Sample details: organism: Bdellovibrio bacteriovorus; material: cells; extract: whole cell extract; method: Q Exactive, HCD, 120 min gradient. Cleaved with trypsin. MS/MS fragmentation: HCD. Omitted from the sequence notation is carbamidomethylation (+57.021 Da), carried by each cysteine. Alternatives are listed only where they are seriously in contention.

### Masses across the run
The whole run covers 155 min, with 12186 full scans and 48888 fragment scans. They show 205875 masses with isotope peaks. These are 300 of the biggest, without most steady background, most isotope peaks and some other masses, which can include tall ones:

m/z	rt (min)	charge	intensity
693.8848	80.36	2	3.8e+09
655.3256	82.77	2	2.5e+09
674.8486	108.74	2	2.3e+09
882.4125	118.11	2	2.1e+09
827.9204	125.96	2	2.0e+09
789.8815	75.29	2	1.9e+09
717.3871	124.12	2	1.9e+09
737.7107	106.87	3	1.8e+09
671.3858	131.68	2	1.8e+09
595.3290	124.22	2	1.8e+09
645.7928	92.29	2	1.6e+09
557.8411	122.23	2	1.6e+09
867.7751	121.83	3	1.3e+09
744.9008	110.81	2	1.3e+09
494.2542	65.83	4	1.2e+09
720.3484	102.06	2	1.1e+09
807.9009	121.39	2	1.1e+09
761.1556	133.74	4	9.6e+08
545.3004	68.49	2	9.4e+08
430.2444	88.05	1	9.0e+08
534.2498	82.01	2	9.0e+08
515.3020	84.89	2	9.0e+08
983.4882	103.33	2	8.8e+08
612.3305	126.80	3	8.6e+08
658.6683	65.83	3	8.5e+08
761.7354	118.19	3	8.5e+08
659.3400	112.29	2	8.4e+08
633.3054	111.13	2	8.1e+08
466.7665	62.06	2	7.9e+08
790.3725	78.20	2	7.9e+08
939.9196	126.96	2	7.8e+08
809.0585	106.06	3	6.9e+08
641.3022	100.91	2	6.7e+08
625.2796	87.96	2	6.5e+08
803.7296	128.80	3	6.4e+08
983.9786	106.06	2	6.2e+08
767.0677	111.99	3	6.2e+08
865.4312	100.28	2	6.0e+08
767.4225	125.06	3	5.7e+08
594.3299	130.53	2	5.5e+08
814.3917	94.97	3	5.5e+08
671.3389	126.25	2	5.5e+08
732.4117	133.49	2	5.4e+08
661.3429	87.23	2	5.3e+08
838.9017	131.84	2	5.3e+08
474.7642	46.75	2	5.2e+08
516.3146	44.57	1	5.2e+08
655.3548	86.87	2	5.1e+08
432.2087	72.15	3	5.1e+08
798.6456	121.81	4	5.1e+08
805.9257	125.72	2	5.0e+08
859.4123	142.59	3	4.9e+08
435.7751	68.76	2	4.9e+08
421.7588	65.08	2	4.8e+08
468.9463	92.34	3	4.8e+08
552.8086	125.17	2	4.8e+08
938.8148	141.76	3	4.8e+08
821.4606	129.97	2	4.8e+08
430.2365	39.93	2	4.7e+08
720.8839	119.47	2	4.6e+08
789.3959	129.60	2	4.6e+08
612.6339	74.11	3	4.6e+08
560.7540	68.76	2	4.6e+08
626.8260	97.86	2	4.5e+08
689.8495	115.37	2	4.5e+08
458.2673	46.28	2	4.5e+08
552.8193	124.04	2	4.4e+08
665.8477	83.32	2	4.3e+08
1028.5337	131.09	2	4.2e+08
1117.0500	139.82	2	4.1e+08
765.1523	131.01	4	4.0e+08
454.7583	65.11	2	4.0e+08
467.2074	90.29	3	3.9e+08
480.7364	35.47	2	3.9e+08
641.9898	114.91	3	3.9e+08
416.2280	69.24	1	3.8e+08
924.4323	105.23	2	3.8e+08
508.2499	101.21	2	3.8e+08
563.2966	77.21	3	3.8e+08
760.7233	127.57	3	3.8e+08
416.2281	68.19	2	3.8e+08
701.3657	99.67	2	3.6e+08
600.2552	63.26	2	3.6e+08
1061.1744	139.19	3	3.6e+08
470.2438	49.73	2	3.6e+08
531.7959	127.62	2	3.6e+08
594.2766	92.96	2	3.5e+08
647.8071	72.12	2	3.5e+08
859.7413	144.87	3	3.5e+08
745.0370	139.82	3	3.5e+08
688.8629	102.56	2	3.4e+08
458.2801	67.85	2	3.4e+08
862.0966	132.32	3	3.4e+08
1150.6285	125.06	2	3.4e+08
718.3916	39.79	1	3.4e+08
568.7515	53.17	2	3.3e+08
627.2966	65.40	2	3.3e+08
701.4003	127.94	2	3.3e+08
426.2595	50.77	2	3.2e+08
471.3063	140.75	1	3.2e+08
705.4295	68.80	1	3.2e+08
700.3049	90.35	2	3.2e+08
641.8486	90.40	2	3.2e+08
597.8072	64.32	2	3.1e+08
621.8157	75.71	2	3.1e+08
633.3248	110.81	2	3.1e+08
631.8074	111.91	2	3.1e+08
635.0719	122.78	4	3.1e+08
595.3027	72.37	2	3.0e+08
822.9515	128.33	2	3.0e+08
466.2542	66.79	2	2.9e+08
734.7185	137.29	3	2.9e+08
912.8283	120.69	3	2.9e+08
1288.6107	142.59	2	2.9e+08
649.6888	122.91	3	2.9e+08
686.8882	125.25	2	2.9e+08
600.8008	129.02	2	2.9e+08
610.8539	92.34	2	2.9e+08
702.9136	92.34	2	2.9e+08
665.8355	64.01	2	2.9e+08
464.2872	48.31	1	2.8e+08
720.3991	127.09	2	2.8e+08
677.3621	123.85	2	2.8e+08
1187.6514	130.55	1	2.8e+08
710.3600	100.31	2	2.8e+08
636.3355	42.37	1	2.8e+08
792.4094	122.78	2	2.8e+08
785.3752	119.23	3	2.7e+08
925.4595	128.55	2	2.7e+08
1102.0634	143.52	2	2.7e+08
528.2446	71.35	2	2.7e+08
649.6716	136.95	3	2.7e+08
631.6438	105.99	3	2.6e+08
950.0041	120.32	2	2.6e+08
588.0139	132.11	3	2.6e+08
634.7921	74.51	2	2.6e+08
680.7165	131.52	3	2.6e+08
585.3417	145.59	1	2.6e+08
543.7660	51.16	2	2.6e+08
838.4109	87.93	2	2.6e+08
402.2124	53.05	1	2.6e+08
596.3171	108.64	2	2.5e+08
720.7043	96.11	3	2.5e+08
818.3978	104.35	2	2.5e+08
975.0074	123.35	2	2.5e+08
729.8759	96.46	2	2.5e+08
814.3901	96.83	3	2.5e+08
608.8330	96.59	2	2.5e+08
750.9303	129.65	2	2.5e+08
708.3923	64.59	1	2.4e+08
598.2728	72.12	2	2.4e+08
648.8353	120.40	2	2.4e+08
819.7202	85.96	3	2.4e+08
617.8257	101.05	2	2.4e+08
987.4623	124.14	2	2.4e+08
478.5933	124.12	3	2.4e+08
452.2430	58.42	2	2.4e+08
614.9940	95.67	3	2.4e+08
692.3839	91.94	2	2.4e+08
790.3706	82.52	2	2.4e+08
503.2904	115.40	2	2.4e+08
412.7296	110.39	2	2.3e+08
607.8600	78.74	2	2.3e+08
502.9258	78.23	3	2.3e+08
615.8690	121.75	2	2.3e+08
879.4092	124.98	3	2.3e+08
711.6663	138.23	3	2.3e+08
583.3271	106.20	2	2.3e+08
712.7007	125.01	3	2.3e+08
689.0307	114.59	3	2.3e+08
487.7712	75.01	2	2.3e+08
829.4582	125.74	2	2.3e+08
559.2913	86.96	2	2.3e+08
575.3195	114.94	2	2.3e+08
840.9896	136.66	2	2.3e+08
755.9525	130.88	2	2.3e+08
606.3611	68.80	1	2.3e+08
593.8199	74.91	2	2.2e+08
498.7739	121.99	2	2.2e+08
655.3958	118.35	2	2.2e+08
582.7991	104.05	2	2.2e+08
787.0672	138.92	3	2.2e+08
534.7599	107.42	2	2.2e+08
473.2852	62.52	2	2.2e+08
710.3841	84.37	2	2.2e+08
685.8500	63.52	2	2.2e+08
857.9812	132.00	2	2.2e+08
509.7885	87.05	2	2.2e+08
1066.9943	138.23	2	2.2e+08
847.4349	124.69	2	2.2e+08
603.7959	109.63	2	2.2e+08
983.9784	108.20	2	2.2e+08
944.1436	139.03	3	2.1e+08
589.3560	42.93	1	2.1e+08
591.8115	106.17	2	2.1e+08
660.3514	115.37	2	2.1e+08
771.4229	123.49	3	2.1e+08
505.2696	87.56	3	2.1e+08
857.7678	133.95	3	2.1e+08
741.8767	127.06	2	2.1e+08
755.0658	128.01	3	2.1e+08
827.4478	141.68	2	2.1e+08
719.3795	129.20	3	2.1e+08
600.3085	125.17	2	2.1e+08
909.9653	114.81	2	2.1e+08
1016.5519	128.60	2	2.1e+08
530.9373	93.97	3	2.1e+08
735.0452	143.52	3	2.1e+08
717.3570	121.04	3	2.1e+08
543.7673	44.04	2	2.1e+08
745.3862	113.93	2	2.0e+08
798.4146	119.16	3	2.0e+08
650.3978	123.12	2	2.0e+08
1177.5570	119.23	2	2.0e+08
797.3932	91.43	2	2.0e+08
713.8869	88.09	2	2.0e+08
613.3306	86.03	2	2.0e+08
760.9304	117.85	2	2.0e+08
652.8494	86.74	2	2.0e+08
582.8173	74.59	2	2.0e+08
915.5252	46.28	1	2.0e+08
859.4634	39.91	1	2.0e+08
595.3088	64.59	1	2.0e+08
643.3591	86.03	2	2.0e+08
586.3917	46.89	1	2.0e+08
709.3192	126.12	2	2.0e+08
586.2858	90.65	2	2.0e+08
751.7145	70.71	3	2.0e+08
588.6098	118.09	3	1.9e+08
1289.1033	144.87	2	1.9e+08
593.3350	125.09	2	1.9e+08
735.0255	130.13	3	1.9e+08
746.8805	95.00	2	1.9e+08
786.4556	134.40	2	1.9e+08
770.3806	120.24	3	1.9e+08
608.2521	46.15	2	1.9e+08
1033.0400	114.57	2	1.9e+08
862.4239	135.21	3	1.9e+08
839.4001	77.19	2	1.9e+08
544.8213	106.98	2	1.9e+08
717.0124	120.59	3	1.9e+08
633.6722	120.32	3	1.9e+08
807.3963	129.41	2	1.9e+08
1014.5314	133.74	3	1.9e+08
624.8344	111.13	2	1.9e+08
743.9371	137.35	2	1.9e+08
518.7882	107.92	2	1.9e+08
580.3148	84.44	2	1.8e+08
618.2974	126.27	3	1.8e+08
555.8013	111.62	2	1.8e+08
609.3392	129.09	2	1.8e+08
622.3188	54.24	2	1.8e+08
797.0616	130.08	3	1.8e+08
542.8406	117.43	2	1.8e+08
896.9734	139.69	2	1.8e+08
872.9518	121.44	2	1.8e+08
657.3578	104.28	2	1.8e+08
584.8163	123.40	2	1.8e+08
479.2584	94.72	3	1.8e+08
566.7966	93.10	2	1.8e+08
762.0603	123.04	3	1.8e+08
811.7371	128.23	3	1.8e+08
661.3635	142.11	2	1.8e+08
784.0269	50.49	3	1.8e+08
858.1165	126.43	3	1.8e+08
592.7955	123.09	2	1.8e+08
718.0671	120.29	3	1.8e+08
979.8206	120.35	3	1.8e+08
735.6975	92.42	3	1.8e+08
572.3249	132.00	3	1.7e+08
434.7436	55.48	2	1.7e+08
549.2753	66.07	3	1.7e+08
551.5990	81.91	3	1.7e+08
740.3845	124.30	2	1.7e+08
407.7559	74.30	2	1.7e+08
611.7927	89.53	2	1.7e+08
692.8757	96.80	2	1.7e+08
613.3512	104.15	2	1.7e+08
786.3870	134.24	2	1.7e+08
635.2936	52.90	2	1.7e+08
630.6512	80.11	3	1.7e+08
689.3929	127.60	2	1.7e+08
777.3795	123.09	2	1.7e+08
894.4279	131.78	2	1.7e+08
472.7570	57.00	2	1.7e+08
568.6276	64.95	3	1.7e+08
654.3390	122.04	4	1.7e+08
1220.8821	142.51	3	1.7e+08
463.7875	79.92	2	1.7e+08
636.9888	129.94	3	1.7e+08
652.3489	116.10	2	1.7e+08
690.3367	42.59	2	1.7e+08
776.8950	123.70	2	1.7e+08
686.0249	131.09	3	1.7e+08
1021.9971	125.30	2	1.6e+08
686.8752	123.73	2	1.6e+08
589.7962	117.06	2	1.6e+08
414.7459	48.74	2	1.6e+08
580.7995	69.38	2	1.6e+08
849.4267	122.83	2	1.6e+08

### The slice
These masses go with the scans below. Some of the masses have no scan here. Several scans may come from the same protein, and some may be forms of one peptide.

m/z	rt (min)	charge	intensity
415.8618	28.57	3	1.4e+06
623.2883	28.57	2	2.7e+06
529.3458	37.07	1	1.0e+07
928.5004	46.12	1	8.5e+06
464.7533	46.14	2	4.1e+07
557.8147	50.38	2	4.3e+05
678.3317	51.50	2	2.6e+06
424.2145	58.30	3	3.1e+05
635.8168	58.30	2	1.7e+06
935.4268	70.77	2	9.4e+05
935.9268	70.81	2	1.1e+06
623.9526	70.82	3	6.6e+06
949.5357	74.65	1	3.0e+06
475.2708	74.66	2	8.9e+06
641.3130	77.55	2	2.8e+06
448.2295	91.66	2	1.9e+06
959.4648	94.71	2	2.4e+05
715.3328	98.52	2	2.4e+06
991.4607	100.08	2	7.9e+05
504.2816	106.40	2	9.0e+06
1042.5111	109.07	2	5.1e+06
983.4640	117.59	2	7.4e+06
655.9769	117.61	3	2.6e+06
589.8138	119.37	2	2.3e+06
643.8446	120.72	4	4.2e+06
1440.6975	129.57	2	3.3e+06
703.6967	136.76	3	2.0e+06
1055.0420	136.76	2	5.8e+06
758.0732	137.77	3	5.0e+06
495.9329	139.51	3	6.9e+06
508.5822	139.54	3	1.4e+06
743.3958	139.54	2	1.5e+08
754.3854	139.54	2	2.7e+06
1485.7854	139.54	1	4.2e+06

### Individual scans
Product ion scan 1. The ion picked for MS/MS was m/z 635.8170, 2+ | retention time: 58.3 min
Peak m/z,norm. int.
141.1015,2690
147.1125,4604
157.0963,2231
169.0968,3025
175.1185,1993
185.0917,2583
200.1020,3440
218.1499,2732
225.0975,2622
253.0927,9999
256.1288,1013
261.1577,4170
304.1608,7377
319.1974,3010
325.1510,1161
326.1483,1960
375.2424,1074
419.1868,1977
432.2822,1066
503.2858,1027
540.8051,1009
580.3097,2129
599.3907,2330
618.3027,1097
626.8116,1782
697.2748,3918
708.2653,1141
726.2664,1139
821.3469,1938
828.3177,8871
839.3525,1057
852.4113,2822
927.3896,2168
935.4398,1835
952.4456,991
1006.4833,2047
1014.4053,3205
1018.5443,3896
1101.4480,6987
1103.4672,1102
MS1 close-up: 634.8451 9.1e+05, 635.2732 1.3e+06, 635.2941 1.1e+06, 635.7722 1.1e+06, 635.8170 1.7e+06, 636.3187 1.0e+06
Fragment matches: 147.1125 y1 +K, 218.1499 y2 +A, 319.1974 y3 +T, 432.2822 y4 +L, 1018.5443 y9, 253.0927 b2 +DH, 726.2664 b6, 839.3525 b7 +L, 952.4456 b8 +L, 708.2653 b6-H2O, 821.3469 b7-H2O, 225.0975 a2, 626.8116 parent-H2O(2+)
Proposed sequence: DHNEETLLTAK (secure, 99%)
Apparently also in the isolation window: APSSVMYDDER, charge 2, m/z 635.27; its peaks: 169.0968 b2, 175.1185 y1, 256.1288 b3, 304.1608 y2, 419.1868 y3, 697.2748 y5, 828.3177 y6, 927.3896 y7, 1101.4480 y9

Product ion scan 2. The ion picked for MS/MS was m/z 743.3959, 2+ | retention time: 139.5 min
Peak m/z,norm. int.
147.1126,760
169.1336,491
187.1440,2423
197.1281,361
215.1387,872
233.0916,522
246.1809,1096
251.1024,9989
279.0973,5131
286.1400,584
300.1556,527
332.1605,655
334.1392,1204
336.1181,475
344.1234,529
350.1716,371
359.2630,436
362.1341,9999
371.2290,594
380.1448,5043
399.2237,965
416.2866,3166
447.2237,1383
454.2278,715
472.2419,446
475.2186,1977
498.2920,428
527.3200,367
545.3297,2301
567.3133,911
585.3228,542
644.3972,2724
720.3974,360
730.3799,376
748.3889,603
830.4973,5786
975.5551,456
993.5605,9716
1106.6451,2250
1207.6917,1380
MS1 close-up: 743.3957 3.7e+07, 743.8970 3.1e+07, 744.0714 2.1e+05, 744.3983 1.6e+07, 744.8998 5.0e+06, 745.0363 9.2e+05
Fragment matches: 147.1126 y1 +K, 246.1809 y2 +V, 359.2630 y3 +L, 416.2866 y4 +G, 545.3297 y5 +E, 644.3972 y6 +V, 830.4973 y8 +SV, 993.5605 y9 +Y, 1106.6451 y10 +I, 1207.6917 y11 +T, 279.0973 b2 +DY, 380.1448 b3 +T, 527.3200 y5-H2O, 975.5551 y9-H2O, 362.1341 b3-H2O, 475.2186 b4-H2O, 251.1024 a2, 187.1440 TI-CO internal, 197.1281 TI-H2O internal, 215.1387 TI internal, 286.1400 VEG internal, 300.1556 EGL internal, 332.1605 YSV-H2O internal, 350.1716 YSV internal, 399.2237 VEGL internal
Proposed sequence: DYTIYSVVEGLVK (secure, 99%)

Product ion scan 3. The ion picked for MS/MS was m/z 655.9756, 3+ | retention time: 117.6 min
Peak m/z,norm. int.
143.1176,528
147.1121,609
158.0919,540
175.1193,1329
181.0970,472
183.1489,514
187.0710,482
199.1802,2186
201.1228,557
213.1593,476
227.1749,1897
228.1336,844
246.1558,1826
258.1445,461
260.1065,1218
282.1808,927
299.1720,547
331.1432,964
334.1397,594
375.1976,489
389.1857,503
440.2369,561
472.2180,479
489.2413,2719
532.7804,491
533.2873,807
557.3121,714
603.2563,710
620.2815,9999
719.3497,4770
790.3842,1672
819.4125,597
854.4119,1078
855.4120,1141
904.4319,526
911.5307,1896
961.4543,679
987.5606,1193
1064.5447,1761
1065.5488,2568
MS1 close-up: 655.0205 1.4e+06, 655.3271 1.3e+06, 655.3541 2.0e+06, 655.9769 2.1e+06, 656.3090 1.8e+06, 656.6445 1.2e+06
Fragment matches: 175.1193 y1 +R, 246.1558 y2 +A, 375.1976 y3 +E, 489.2413 y4 +N, 620.2815 y5 +M, 719.3497 y6 +V, 790.3842 y7 +A, 904.4319 y8 +N, 961.4543 y9 +G, 227.1749 b2 +II, 557.3121 b5 +MQA, 819.4125 b7 +FD, 158.0919 y1-NH3, 472.2180 y4-NH3, 603.2563 y5-NH3, 199.1802 a2, 187.0710 DA internal, 260.1065 MQ internal, 331.1432 MQA internal, 334.1397 AFD internal
Proposed sequence: IIMQAFDADGNAVMNEAR (secure, 99%)

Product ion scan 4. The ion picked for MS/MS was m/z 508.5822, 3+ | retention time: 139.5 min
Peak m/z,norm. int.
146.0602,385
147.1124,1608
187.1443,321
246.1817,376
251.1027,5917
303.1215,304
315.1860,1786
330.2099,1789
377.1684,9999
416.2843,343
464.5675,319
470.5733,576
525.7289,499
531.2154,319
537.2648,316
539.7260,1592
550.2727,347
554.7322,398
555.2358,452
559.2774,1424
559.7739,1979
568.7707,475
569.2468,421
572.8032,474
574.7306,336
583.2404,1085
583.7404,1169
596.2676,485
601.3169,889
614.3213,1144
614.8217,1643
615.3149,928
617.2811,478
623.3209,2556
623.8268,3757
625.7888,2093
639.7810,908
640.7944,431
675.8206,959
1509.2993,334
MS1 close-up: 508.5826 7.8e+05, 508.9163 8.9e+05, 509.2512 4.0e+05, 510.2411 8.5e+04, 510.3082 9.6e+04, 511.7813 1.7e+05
Fragment matches: 147.1124 y1 +K, 246.1817 y2 +V, 416.2843 y4 +GL, 572.8032 y10(2+), 623.3209 y11(2+) +T, 614.3213 y11-H2O(2+), 251.1027 a2, 614.8217 y11-H2O(2+) 13C, 623.8268 y11(2+) 13C
Proposed sequence: DYTIYSVVEGLVK and a calcium ion in place of two protons (+37.947 Da), position not fixed by the fragments (outside chance, 35%)

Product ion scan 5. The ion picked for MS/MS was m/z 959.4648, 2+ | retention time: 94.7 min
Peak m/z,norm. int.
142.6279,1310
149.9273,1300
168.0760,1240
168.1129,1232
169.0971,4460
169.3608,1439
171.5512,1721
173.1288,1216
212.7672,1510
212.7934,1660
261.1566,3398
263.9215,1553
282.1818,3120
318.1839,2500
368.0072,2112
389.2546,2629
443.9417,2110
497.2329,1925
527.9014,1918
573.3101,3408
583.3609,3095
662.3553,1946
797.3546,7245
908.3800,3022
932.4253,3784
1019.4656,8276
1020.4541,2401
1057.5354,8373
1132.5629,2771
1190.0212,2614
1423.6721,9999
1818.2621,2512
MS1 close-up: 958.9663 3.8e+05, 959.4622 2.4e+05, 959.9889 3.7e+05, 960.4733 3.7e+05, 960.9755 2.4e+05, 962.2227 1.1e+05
Fragment matches: -
Proposed sequence: unidentified

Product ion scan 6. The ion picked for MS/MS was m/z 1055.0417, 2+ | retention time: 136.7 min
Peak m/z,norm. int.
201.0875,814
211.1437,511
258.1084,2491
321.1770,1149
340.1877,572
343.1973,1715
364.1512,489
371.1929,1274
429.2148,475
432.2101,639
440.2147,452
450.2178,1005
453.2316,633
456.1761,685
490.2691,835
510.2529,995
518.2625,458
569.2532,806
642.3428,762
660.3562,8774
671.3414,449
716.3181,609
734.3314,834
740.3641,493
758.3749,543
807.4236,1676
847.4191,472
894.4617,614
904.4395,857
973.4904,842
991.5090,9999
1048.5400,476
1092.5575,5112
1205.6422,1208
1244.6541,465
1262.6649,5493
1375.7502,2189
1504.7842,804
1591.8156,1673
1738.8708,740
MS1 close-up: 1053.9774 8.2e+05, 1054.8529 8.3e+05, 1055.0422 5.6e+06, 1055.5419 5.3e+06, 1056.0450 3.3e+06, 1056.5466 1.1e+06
Fragment matches: 321.1770 y3 +SSK, 450.2178 y4 +E, 660.3562 y6 +PL, 807.4236 y7 +F, 894.4617 y8 +S, 991.5090 y9 +P, 1092.5575 y10 +T, 1205.6422 y11 +L, 1262.6649 y12 +G, 1375.7502 y13 +L, 1504.7842 y14 +E, 1591.8156 y15 +S, 1738.8708 y16 +F, 201.0875 b2 +AE, 258.1084 b3 +G, 371.1929 b4 +L, 518.2625 b5 +F, 734.3314 b7 +SE, 847.4191 b8 +L, 904.4395 b9 +G, 432.2101 y4-H2O, 642.3428 y6-H2O, 973.4904 y9-H2O, 1244.6541 y12-H2O, 716.3181 b7-H2O, 343.1973 a4, 490.2691 a5, 211.1437 PL internal, 340.1877 PLE internal, 364.1512 FSE internal, 429.2148 PSFP internal, 671.3414 PSFPLE internal
Proposed sequence: AEGLFSELGLTPSFPLESSK (secure, 99%)

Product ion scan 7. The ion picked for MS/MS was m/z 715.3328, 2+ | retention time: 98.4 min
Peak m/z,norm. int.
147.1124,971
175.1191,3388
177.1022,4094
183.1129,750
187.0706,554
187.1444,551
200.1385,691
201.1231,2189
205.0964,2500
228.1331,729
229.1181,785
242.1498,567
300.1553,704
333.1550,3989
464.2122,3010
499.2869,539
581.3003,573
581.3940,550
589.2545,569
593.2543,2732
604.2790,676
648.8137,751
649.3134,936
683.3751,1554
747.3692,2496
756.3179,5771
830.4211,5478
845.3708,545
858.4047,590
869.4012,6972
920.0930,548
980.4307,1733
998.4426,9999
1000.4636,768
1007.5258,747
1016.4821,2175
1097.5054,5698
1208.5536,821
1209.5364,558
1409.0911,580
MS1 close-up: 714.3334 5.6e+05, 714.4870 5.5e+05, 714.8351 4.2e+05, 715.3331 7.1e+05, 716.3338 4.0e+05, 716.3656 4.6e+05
Fragment matches: 175.1191 y1 +R, 464.2122 y4 +SSD, 593.2543 y5 +E, 756.3179 y6 +Y, 869.4012 y7 +L, 998.4426 y8 +E, 1097.5054 y9 +V, 205.0964 b2 +GF, 333.1550 b3 +Q, 980.4307 y8-H2O, 1208.5536 y10-NH3, 604.2790 y10-H2O(2+), 177.1022 a2, 200.1385 QV-CO internal, 201.1231 VE-CO internal, 228.1331 QV internal, 229.1181 VE internal
Proposed sequence: GFQVELYESSDR (secure, 99%)

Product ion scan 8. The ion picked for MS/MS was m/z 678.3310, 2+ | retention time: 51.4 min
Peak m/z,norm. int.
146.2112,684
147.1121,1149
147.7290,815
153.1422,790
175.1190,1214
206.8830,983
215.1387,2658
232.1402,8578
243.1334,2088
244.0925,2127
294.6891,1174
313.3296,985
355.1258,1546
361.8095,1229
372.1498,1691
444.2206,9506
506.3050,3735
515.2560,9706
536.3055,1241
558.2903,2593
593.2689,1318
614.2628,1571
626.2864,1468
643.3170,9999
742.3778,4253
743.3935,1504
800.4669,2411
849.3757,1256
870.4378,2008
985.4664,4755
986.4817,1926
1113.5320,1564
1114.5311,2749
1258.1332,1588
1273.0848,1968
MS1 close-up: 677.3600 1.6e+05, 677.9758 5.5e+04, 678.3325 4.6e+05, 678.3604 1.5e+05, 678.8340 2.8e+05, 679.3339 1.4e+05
Fragment matches: 175.1190 y1 +R, 232.1402 y2 +G, 444.2206 y4 +PD, 515.2560 y5 +A, 643.3170 y6 +Q, 742.3778 y7 +V, 870.4378 y8 +Q, 985.4664 y9 +D, 1113.5320 y10 +Q, 243.1334 b2 +IE, 626.2864 y6-NH3, 215.1387 a2, 244.0925 QD internal, 372.1498 QDQ internal
Proposed sequence: IEQDQVQAPDGR (secure, 99%)

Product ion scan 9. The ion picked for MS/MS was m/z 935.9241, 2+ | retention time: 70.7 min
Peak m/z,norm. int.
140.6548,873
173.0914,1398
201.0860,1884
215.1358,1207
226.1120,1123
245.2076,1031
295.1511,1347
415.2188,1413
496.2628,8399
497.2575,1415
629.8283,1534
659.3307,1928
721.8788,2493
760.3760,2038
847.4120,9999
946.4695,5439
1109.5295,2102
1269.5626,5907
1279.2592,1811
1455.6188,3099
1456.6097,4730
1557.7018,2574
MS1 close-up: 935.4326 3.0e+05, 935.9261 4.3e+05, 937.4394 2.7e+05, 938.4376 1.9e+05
Fragment matches: 496.2628 y4, 659.3307 y5 +Y, 760.3760 y6 +T, 847.4120 y7 +S, 946.4695 y8 +V, 1109.5295 y9 +Y, 1269.5626 y10 +C, 1455.6188 y12 +GE, 201.0860 b2 +AE, 415.2188 b4 +IT, 295.1511 y2-NH3, 173.0914 a2, 1456.6097 y12 13C
Proposed sequence: AEITGECYVSTYPSHR as its M+1 isotope (secure, 99%)

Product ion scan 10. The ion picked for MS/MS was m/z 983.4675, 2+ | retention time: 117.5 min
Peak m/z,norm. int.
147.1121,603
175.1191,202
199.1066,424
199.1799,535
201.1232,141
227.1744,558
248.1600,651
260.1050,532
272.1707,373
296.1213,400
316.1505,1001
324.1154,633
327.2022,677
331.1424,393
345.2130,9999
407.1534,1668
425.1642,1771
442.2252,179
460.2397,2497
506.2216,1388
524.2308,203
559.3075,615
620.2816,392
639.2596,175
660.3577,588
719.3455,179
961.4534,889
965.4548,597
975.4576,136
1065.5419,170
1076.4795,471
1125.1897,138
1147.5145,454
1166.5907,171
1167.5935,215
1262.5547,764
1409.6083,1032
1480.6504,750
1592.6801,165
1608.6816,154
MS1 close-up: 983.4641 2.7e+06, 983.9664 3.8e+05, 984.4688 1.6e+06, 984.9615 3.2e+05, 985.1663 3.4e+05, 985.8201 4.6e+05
The same neutral mass as scan 3, at another charge and at about the same time. Recurring here: that scan's b2, y1, y5, y6 and y9.
Fragment matches: 175.1191 y1 +R, 620.2816 y5, 719.3455 y6 +V, 961.4534 y9 +GNA, 1076.4795 y10 +D, 1147.5145 y11 +A, 1262.5547 y12 +D, 1409.6083 y13 +F, 1480.6504 y14 +A, 227.1744 b2 +II, 199.1799 a2
Proposed sequence: IIMQAFDADGNAVMNEAR (probable, 90%)

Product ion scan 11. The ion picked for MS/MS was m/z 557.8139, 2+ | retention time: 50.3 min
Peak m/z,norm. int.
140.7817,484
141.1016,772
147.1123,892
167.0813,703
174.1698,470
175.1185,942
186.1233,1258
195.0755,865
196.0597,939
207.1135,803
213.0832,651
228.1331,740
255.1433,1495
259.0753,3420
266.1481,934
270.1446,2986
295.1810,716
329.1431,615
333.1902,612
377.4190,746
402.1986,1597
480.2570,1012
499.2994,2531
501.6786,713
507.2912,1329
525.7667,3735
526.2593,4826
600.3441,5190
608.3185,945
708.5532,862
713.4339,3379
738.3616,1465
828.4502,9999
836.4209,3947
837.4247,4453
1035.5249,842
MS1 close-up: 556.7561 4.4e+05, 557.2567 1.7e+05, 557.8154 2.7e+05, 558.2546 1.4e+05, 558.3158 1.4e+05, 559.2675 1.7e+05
Fragment matches: 175.1185 y1 +R, 499.2994 y5, 600.3441 y6 +T, 713.4339 y7 +I, 828.4502 y8 +D, 402.1986 b4, 255.1433 y2-NH3, 270.1446 b3-NH3, 228.1331 GGL internal
Proposed sequence: GTKDITGGLPR (secure, 98%)

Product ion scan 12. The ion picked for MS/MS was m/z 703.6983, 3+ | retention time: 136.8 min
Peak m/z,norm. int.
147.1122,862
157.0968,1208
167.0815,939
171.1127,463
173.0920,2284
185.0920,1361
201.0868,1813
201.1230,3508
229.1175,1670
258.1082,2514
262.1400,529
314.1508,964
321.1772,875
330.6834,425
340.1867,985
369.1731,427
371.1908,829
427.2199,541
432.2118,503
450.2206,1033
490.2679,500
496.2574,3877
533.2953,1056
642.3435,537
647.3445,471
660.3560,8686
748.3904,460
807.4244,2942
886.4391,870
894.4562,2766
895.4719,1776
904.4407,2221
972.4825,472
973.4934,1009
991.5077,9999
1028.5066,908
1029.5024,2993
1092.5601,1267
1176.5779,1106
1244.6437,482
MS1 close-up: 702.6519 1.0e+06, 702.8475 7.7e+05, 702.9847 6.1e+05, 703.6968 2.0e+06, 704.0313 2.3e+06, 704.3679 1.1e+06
Same neutral mass as scan 6, in a different charge state and at about the same time. The peaks in common include that scan's b9, y3, y4, y6, y7, y8, y9 and y10.
Fragment matches: 147.1122 y1 +K, 321.1772 y3 +SS, 450.2206 y4 +E, 660.3560 y6 +PL, 330.6834 y6(2+), 807.4244 y7 +F, 894.4562 y8 +S, 991.5077 y9 +P, 496.2574 y9(2+), 1092.5601 y10 +T, 201.0868 b2 +AE, 258.1082 b3 +G, 371.1908 b4 +L, 904.4407 b9, 432.2118 y4-H2O, 642.3435 y6-H2O, 973.4934 y9-H2O, 1244.6437 y12-H2O, 173.0920 a2, 157.0968 PS-CO internal, 167.0815 PS-H2O internal, 171.1127 GL internal, 185.0920 PS internal, 340.1867 PLE internal, 427.2199 PLES internal
Proposed sequence: AEGLFSELGLTPSFPLESSK (secure, 99%)

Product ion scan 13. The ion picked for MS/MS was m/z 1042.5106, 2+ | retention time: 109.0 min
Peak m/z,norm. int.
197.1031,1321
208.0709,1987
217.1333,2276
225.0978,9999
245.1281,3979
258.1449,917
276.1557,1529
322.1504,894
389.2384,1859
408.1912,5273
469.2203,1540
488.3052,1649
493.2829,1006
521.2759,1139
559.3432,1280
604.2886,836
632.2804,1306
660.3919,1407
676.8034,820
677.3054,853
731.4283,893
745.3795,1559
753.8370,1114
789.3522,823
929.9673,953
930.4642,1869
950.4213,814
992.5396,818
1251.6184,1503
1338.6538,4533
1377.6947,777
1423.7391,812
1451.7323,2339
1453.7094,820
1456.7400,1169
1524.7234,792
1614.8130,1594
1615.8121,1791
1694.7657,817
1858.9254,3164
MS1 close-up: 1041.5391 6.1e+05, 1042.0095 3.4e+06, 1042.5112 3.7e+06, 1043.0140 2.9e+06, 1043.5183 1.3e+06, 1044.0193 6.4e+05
Fragment matches: -
Proposed sequence: unknown

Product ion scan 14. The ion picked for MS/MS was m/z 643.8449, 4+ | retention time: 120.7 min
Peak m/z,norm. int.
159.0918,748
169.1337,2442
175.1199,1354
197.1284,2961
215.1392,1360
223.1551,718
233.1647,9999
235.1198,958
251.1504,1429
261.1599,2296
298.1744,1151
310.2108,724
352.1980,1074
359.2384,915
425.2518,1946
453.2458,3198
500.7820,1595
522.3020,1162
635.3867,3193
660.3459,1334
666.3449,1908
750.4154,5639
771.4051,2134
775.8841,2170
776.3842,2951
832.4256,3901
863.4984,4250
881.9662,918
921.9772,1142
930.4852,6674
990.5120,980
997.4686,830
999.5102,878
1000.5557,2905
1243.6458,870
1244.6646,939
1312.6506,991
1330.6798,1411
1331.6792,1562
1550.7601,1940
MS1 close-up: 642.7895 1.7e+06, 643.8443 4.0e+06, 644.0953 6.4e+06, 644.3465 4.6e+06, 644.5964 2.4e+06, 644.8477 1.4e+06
Fragment matches: 175.1199 y1 +R, 359.2384 y3 +LA, 522.3020 y4 +Y, 635.3867 y5 +L, 750.4154 y6 +D, 863.4984 y7 +I, 1000.5557 y8 +H, 500.7820 y8(2+), 1243.6458 y10 +NE, 1330.6798 y11 +S, 1550.7601 y13 +GY, 775.8841 y13(2+), 832.4256 y14(2+) +I, 881.9662 y15(2+) +V, 930.4852 y16(2+) +P, 666.3449 y17(3+) +H, 771.4051 y20(3+) +TTI, 261.1599 b2 +FL, 921.9772 y16-NH3(2+), 233.1647 a2, 169.1337 PV-CO internal, 197.1284 PV internal, 215.1392 LT internal, 223.1551 IH-CO internal, 235.1198 HP internal, 251.1504 IH internal, 310.2108 PVI internal, 352.1980 TIH internal, 453.2458 TTIH internal, 776.3842 y13(2+) 13C, 1331.6792 y11 13C
Proposed sequence: FLTTIHPVIGYSNEHIDLYLAR (secure, 99%)

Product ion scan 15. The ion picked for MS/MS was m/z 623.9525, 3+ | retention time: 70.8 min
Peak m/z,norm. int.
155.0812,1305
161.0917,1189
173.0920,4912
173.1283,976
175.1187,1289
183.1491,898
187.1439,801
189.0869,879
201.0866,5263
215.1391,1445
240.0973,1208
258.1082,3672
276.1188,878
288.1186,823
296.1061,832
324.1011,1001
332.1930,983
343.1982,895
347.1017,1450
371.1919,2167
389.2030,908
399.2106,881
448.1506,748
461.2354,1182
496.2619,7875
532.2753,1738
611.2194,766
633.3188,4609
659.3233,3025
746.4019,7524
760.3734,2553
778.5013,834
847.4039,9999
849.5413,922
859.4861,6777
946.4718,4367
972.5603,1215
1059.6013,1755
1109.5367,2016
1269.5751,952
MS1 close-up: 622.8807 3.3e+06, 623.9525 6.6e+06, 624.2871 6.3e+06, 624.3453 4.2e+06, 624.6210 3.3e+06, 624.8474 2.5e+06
Fragment matches: 175.1187 y1 +R, 399.2106 y3 +SH, 496.2619 y4 +P, 659.3233 y5 +Y, 760.3734 y6 +T, 847.4039 y7 +S, 946.4718 y8 +V, 1109.5367 y9 +Y, 1269.5751 y10 +C, 201.0866 b2 +AE, 173.0920 a2, 161.0917 ST-CO internal, 187.1439 IT-CO internal, 189.0869 ST internal, 215.1391 IT internal, 288.1186 TGE internal, 296.1061 CY-CO internal, 324.1011 CY internal, 347.1017 GEC internal, 448.1506 TGEC internal
Proposed sequence: AEITGECYVSTYPSHR (secure, 99%)

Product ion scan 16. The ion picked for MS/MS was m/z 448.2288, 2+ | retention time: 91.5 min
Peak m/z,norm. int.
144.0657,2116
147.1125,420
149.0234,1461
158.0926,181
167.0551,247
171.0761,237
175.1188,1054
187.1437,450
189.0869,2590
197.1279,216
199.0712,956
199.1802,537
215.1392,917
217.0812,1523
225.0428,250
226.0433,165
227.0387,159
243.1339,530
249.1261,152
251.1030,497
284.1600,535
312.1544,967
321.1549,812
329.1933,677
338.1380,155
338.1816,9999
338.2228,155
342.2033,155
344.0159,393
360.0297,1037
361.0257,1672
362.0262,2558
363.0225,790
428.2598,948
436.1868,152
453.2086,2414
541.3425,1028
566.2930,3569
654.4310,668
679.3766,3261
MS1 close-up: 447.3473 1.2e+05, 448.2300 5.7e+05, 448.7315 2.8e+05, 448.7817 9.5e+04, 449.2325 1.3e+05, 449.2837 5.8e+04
Fragment matches: 175.1188 y1 +R, 338.1816 y2 +Y, 453.2086 y3 +D, 566.2930 y4 +L, 679.3766 y5 +L, 217.0812 b2 +DT, 158.0926 y1-NH3, 321.1549 y2-NH3, 436.1868 y3-NH3, 199.0712 b2-H2O, 312.1544 b3-H2O, 189.0869 a2, 187.1437 TL-CO internal, 197.1279 TL-H2O internal, 215.1392 TL internal, 342.2033 LLD internal
Proposed sequence: DTLLDYR (secure, 99%)

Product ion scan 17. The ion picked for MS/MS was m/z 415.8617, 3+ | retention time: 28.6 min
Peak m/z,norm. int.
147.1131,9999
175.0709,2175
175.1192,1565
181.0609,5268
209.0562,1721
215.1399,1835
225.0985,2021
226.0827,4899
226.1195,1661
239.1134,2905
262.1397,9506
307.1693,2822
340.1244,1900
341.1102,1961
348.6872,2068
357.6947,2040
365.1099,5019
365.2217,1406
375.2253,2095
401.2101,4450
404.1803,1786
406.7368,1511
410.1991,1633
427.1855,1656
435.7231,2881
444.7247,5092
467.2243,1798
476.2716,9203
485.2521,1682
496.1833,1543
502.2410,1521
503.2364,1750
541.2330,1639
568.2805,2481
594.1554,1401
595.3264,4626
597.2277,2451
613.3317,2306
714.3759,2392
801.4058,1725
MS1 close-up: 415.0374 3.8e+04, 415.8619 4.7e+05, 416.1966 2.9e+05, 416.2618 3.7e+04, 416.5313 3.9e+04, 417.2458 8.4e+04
Fragment matches: 147.1131 y1 +K, 262.1397 y2 +D, 375.2253 y3 +L, 476.2716 y4 +T, 613.3317 y5 +H, 307.1693 y5(2+), 714.3759 y6 +T, 357.6947 y6(2+), 801.4058 y7 +S, 401.2101 y7(2+), 444.7247 y8(2+) +S, 502.2410 y9(2+) +D, 595.3264 y5-H2O, 348.6872 y6-H2O(2+), 435.7231 y8-H2O(2+), 225.0985 b2-H2O, 226.0827 b2-NH3, 340.1244 b3-H2O, 341.1102 b3-NH3, 541.2330 b10-H2O(2+), 175.0709 SS internal, 215.1399 TL internal, 239.1134 TH internal, 467.2243 HTLD internal
Proposed sequence: QNDSSTHTLDK (secure, 99%)

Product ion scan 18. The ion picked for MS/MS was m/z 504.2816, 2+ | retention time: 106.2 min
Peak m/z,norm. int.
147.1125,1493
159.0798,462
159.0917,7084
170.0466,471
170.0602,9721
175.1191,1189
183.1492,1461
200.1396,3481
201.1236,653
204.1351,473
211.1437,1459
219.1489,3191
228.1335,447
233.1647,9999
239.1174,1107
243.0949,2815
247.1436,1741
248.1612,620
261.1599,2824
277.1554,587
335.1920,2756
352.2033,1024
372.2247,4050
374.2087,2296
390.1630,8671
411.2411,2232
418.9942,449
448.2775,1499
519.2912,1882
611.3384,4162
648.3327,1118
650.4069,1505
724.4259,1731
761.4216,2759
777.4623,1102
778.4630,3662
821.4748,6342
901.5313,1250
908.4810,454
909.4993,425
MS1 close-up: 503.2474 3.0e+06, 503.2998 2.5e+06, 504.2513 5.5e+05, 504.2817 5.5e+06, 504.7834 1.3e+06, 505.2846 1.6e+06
Fragment matches: 147.1125 y1 +K, 204.1351 y2 +G, 372.2247 y4 +PA, 519.2912 y5 +F, 648.3327 y6 +E, 761.4216 y7 +L, 908.4810 y8 +F, 247.1436 b2 +VF, 219.1489 a2
Proposed sequence: VFLEFPAGK (secure, 99%)
Apparently also in the isolation window: WPLYLSTK, charge 2, m/z 504.28; its peaks: 248.1612 y2, 335.1920 y3, 448.2775 y4, 611.3384 y5, 724.4259 y6, 821.4748 y7

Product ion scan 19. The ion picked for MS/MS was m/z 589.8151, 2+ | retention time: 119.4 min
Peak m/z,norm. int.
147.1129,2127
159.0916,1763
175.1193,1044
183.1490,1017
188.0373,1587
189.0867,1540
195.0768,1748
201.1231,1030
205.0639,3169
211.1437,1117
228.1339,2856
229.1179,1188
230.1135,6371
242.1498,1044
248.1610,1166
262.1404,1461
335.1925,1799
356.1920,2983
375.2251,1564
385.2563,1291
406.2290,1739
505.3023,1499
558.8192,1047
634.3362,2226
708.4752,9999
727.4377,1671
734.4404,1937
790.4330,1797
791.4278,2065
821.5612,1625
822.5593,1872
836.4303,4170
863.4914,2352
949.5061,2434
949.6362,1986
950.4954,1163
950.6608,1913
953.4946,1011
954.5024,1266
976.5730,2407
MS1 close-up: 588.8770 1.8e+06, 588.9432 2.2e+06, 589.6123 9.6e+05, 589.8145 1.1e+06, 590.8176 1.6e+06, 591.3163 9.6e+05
Fragment matches: 147.1129 y1 +K, 262.1404 y2 +D, 375.2251 y3 +L, 836.4303 y7, 949.5061 y8 +I, 230.1135 b2 +TQ, 242.1498 IGA internal, 159.0916 imm W
Proposed sequence: TQIGAFWLDK (secure, 99%)
Apparently also in the isolation window: SEEGNFFYGVEVASTK, charge 3, m/z 588.61; its peaks: 248.1610 y2, 335.1925 y3, 406.2290 y4, 634.3362 y6, 790.4330 y8, 953.4946 y9

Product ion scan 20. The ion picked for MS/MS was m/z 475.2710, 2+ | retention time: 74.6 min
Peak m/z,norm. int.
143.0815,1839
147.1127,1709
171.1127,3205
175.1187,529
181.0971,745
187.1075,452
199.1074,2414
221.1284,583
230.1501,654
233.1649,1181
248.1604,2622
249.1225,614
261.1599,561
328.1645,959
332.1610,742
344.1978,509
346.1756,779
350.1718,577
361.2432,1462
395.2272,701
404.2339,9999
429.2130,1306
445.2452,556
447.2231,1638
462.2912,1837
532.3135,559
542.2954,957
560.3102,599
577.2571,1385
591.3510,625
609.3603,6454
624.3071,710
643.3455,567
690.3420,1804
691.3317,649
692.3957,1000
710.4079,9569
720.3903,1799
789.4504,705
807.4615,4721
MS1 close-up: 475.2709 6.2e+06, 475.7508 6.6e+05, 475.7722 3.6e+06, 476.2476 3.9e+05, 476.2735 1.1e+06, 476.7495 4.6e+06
Fragment matches: 147.1127 y1 +K, 248.1604 y2 +T, 361.2432 y3 +L, 462.2912 y4 +T, 609.3603 y5 +F, 710.4079 y6 +T, 807.4615 y7 +P, 404.2339 y7(2+), 143.0815 b2 +AA, 230.1501 y2-H2O, 591.3510 y5-H2O, 692.3957 y6-H2O, 789.4504 y7-H2O, 395.2272 y7-H2O(2+), 171.1127 PT-CO internal, 181.0971 PT-H2O internal, 199.1074 PT internal, 221.1284 TF-CO internal, 249.1225 TF internal, 328.1645 PTF-H2O internal, 332.1610 TFT-H2O internal, 346.1756 PTF internal, 350.1718 TFT internal, 447.2231 PTFT internal, 560.3102 PTFTL internal
Proposed sequence: AAPTFTLTK (secure, 99%)

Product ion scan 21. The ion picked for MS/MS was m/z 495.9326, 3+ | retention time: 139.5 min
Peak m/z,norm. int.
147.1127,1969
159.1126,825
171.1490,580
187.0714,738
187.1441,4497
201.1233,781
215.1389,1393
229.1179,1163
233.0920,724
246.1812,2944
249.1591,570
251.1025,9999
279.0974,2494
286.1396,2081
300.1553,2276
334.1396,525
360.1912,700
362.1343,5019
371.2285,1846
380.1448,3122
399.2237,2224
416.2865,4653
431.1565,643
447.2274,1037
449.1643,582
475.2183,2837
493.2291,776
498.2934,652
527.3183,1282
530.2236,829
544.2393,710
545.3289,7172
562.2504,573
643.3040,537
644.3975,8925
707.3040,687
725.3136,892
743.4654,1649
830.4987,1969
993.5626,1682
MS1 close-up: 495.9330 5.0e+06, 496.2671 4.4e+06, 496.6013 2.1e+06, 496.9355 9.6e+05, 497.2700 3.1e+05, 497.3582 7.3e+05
Same neutral mass as scan 2, at another charge and at about the same time. The peaks in common include scan 2's b3, y1, y2, y4, y5, y6, y8 and y9.
Fragment matches: 147.1127 y1 +K, 246.1812 y2 +V, 416.2865 y4 +GL, 545.3289 y5 +E, 644.3975 y6 +V, 743.4654 y7 +V, 830.4987 y8 +S, 993.5626 y9 +Y, 279.0974 b2 +DY, 380.1448 b3 +T, 493.2291 b4 +I, 527.3183 y5-H2O, 362.1343 b3-H2O, 475.2183 b4-H2O, 725.3136 b6-H2O, 251.1025 a2, 187.0714 EG internal, 187.1441 TI-CO internal, 201.1233 VE-CO internal, 215.1389 TI internal, 229.1179 VE internal, 286.1396 VEG internal, 300.1553 EGL internal, 399.2237 VEGL internal
Proposed sequence: DYTIYSVVEGLVK (secure, 99%)

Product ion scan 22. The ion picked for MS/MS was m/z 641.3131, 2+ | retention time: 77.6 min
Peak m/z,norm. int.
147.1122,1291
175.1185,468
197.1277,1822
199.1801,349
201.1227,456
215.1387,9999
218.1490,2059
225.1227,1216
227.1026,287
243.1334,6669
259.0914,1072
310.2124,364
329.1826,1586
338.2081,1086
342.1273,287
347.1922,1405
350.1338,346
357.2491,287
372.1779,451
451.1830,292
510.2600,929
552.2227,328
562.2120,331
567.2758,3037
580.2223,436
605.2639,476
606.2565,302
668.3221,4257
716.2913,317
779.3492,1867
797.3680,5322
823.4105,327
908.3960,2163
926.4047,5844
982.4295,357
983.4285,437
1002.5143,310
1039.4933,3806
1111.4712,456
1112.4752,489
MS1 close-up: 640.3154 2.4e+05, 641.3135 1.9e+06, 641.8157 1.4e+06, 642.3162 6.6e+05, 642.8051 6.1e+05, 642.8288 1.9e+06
Fragment matches: 147.1122 y1 +K, 218.1490 y2 +A, 347.1922 y3 +E, 510.2600 y4 +Y, 567.2758 y5 +G, 668.3221 y6 +T, 797.3680 y7 +E, 926.4047 y8 +E, 1039.4933 y9 +L, 243.1334 b2 +EL, 201.1227 y2-NH3, 329.1826 y3-H2O, 779.3492 y7-H2O, 908.3960 y8-H2O, 225.1227 b2-H2O, 338.2081 b3-H2O, 215.1387 a2, 259.0914 EE internal, 350.1338 GYE internal, 372.1779 LEE internal, 451.1830 ETGY internal
Proposed sequence: ELLEETGYEAK (secure, 99%)

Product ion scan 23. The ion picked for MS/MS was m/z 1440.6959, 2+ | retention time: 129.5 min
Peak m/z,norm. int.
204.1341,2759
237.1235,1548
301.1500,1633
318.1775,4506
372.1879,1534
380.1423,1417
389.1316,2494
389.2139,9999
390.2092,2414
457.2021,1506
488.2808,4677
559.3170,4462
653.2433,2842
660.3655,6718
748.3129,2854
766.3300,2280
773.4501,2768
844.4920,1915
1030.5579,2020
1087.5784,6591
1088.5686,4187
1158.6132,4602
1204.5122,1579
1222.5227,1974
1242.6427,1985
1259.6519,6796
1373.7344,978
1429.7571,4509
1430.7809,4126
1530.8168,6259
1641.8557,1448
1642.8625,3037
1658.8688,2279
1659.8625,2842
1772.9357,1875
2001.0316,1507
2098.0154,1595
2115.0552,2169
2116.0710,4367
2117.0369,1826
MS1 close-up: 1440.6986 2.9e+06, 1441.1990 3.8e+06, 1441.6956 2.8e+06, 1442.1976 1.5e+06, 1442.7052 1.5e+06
Fragment matches: -
Proposed sequence: no reliable match

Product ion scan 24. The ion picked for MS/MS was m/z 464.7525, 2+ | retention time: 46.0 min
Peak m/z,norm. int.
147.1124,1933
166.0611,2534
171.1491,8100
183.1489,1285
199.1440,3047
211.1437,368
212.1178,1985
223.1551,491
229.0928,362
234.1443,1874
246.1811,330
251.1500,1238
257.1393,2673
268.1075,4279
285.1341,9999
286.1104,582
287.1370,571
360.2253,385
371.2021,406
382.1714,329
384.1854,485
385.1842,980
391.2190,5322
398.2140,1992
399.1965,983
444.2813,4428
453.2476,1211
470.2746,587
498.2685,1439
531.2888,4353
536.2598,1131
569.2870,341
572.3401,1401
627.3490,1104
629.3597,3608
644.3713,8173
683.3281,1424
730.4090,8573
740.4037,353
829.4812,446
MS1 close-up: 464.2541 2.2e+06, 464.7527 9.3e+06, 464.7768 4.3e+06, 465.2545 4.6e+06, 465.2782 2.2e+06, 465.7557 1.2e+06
Fragment matches: 147.1124 y1 +K, 246.1811 y2 +V, 360.2253 y3 +N, 531.2888 y5 +GN, 644.3713 y6 +L, 391.2190 y7(2+) +H, 285.1341 b2 +FH, 398.2140 b3 +L, 569.2870 b5 +GN, 683.3281 b6 +N, 627.3490 y6-NH3, 257.1393 a2, 223.1551 HL-CO internal, 229.0928 NN internal, 251.1500 HL internal, 385.1842 GNNV internal, 399.1965 LGNN internal
Proposed sequence: FHLGNNVK (secure, 99%)
Apparently also in the isolation window: VVTGGAPISK, charge 2, m/z 464.78; its peaks: 199.1440 b2, 234.1443 y2, 444.2813 y4, 572.3401 y6, 629.3597 y7, 730.4090 y8, 829.4812 y9

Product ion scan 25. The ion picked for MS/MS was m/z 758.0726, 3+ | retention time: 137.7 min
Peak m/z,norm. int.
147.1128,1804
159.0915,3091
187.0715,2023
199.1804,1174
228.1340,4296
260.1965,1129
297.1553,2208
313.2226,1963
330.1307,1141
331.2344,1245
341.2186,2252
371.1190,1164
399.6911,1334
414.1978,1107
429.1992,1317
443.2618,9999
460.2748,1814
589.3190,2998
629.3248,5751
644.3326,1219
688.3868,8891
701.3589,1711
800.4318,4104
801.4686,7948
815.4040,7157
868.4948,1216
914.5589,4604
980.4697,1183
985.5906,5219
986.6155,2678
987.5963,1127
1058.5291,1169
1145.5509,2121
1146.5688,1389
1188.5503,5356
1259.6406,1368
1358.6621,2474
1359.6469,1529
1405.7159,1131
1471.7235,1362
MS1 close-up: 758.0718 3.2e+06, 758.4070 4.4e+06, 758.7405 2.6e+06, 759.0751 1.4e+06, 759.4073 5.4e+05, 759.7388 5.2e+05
Fragment matches: 147.1128 y1 +K, 260.1965 y2 +L, 331.2344 y3 +A, 460.2748 y4 +E, 589.3190 y5 +E, 688.3868 y6 +V, 801.4686 y7 +I, 914.5589 y8 +L, 985.5906 y9 +A, 644.3326 b5, 701.3589 b6 +G, 800.4318 b7 +V, 1188.5503 b11, 1358.6621 b13 +VA, 1471.7235 b14 +L, 313.2226 y3-H2O, 187.0715 GE internal, 330.1307 EEA internal, 429.1992 VEEA internal, 159.0915 imm W
Proposed sequence: KWDTLGVGESDVALIVEEALK (secure, 99%)

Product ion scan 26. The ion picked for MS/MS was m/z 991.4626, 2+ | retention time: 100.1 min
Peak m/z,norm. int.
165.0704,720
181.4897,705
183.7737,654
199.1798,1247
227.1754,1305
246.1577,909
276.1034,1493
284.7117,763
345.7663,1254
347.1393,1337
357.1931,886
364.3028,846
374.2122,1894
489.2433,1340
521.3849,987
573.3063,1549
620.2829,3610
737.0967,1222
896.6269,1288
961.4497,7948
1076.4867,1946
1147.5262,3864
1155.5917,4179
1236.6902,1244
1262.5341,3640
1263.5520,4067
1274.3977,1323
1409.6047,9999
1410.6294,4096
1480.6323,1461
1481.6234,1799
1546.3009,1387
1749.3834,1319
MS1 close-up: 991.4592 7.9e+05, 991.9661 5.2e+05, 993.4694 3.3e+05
Against scan 10, this peptide measures about 15.99 Da heavier. Recurring here: that scan's b2, y5, y9, y10, y11, y12, y13 and y14.
Fragment matches: 246.1577 y2 +AR, 489.2433 y4 +NE, 620.2829 y5 +M, 961.4497 y9, 1076.4867 y10 +D, 1147.5262 y11 +A, 1262.5341 y12 +D, 1409.6047 y13 +F, 1480.6323 y14 +A, 227.1754 b2 +II, 374.2122 b3 +M(ox), 573.3063 b5 +QA, 1263.5520 b12, 357.1931 y3-H2O, 199.1798 a2, 276.1034 M(ox)Q internal, 347.1393 M(ox)QA internal, 1481.6234 y14 13C
Proposed sequence: IIM(ox)QAFDADGNAVMNEAR (secure, 99%)

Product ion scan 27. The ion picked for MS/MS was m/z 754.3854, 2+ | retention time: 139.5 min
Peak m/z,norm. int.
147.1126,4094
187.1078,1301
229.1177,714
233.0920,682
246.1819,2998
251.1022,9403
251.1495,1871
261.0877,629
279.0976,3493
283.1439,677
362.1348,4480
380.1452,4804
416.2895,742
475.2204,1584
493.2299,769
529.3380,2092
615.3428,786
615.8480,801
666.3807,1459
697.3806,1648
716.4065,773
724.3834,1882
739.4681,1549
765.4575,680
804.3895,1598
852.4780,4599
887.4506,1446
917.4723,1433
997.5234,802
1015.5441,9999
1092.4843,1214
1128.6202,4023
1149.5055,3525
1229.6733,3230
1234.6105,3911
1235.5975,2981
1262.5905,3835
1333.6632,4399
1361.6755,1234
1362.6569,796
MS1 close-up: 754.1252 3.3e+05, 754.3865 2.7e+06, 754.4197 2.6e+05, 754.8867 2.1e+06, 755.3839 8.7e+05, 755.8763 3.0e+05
Relative to scan 2, this peptide measures about 21.98 Da heavier. Recurring here: that scan's b2, b3, y1, y2 and y4. Shifted by that mass: that scan's y6 to 666.3807, y8 to 852.4780, y9 to 1015.5441, y10 to 1128.6202, y11 to 1229.6733.
Fragment matches: 147.1126 y1 +K, 246.1819 y2 +V, 416.2895 y4 +GL, 666.3807 y6 +VE(na), 765.4575 y7 +V, 852.4780 y8 +S, 1015.5441 y9 +Y, 1128.6202 y10 +I, 1229.6733 y11 +T, 615.3428 y11(2+), 279.0976 b2 +DY, 380.1452 b3 +T, 493.2299 b4 +I, 1092.4843 b9, 1149.5055 b10 +G, 1262.5905 b11 +L, 1361.6755 b12 +V, 997.5234 y9-H2O, 261.0877 b2-H2O, 362.1348 b3-H2O, 475.2204 b4-H2O, 251.1022 a2, 1333.6632 a12, 187.1078 SV internal, 615.8480 y11(2+) 13C
Proposed sequence: DYTIYSVVEGLVK and a sodium ion in place of a proton (+21.982 Da), position not fixed by the fragments (probable, 90%)

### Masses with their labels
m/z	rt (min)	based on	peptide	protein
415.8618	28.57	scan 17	QNDSSTHTLDK	Lipoprotein (Q6MLM6)
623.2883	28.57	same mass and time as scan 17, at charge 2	QNDSSTHTLDK	Lipoprotein (Q6MLM6)
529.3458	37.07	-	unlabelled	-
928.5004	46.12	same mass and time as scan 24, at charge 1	FHLGNNVK	rplU
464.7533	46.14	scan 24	FHLGNNVK	rplU
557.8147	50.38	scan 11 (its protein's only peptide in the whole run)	GTKDITGGLPR	rpoC (rests on one peptide)
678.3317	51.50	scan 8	IEQDQVQAPDGR	nudF
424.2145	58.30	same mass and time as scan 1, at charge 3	DHNEETLLTAK	nudF
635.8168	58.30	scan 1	DHNEETLLTAK	nudF
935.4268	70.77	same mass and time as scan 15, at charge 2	AEITGECYVSTYPSHR	Lipoprotein (Q6MLM6)
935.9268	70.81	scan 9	AEITGECYVSTYPSHR as its M+1 isotope	Lipoprotein (Q6MLM6)
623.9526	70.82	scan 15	AEITGECYVSTYPSHR	Lipoprotein (Q6MLM6)
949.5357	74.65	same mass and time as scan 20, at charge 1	AAPTFTLTK	Lipoprotein (Q6MLM6)
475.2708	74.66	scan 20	AAPTFTLTK	Lipoprotein (Q6MLM6)
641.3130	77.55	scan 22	ELLEETGYEAK	nudF
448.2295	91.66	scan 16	DTLLDYR	hemG
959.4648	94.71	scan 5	unlabelled	-
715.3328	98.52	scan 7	GFQVELYESSDR	hemG
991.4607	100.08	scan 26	IIM(ox)QAFDADGNAVMNEAR	Lipoprotein (Q6MLM6)
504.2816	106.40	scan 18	VFLEFPAGK	nudF
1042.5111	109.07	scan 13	unlabelled	-
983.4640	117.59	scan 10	IIMQAFDADGNAVMNEAR	Lipoprotein (Q6MLM6)
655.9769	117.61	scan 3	IIMQAFDADGNAVMNEAR	Lipoprotein (Q6MLM6)
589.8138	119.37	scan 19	TQIGAFWLDK	nudF
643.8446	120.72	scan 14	FLTTIHPVIGYSNEHIDLYLAR	nudF
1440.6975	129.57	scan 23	unlabelled	-
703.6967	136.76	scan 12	AEGLFSELGLTPSFPLESSK	hemG
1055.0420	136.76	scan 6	AEGLFSELGLTPSFPLESSK	hemG
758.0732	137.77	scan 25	KWDTLGVGESDVALIVEEALK	cinA
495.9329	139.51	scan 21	DYTIYSVVEGLVK	rplU
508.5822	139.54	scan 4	DYTIYSVVEGLVK + a calcium ion in place of two protons (+37.947 Da) (site open) (only a guess)	rplU, if the peptide is right
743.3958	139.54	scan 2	DYTIYSVVEGLVK	rplU
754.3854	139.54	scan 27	DYTIYSVVEGLVK with a sodium ion in place of a proton (+21.982 Da); the site is not settled	rplU
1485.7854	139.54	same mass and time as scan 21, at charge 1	DYTIYSVVEGLVK	rplU

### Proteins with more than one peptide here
- Scans 1, 8, 14, 18, 19 and 22: 6 peptides of GDP-mannose pyrophosphatase (nudF, Q6MIH8). These scans cover residues 22-33, 70-78, 80-90, 92-102, 106-127 and 166-175 of its 182 residues.
- Scans 2, 21, 24 and 27: 2 peptides of Large ribosomal subunit protein bL21 (rplU, A0A1Z3N3V1). These scans cover residues 170-177 and 181-193 of its 211 residues. Scan 4 may belong here too.
- Scans 3, 9, 10, 15, 17, 20 and 26: 4 peptides of Lipoprotein (Bd1981, Q6MLM6). These scans cover residues 33-43, 68-83 and 134-160 of its 160 residues.
- Scans 6, 7, 12 and 16: 3 peptides of HemG protein (hemG, Q6MHT4). These scans cover residues 24-35, 63-82 and 337-343 of its 405 residues.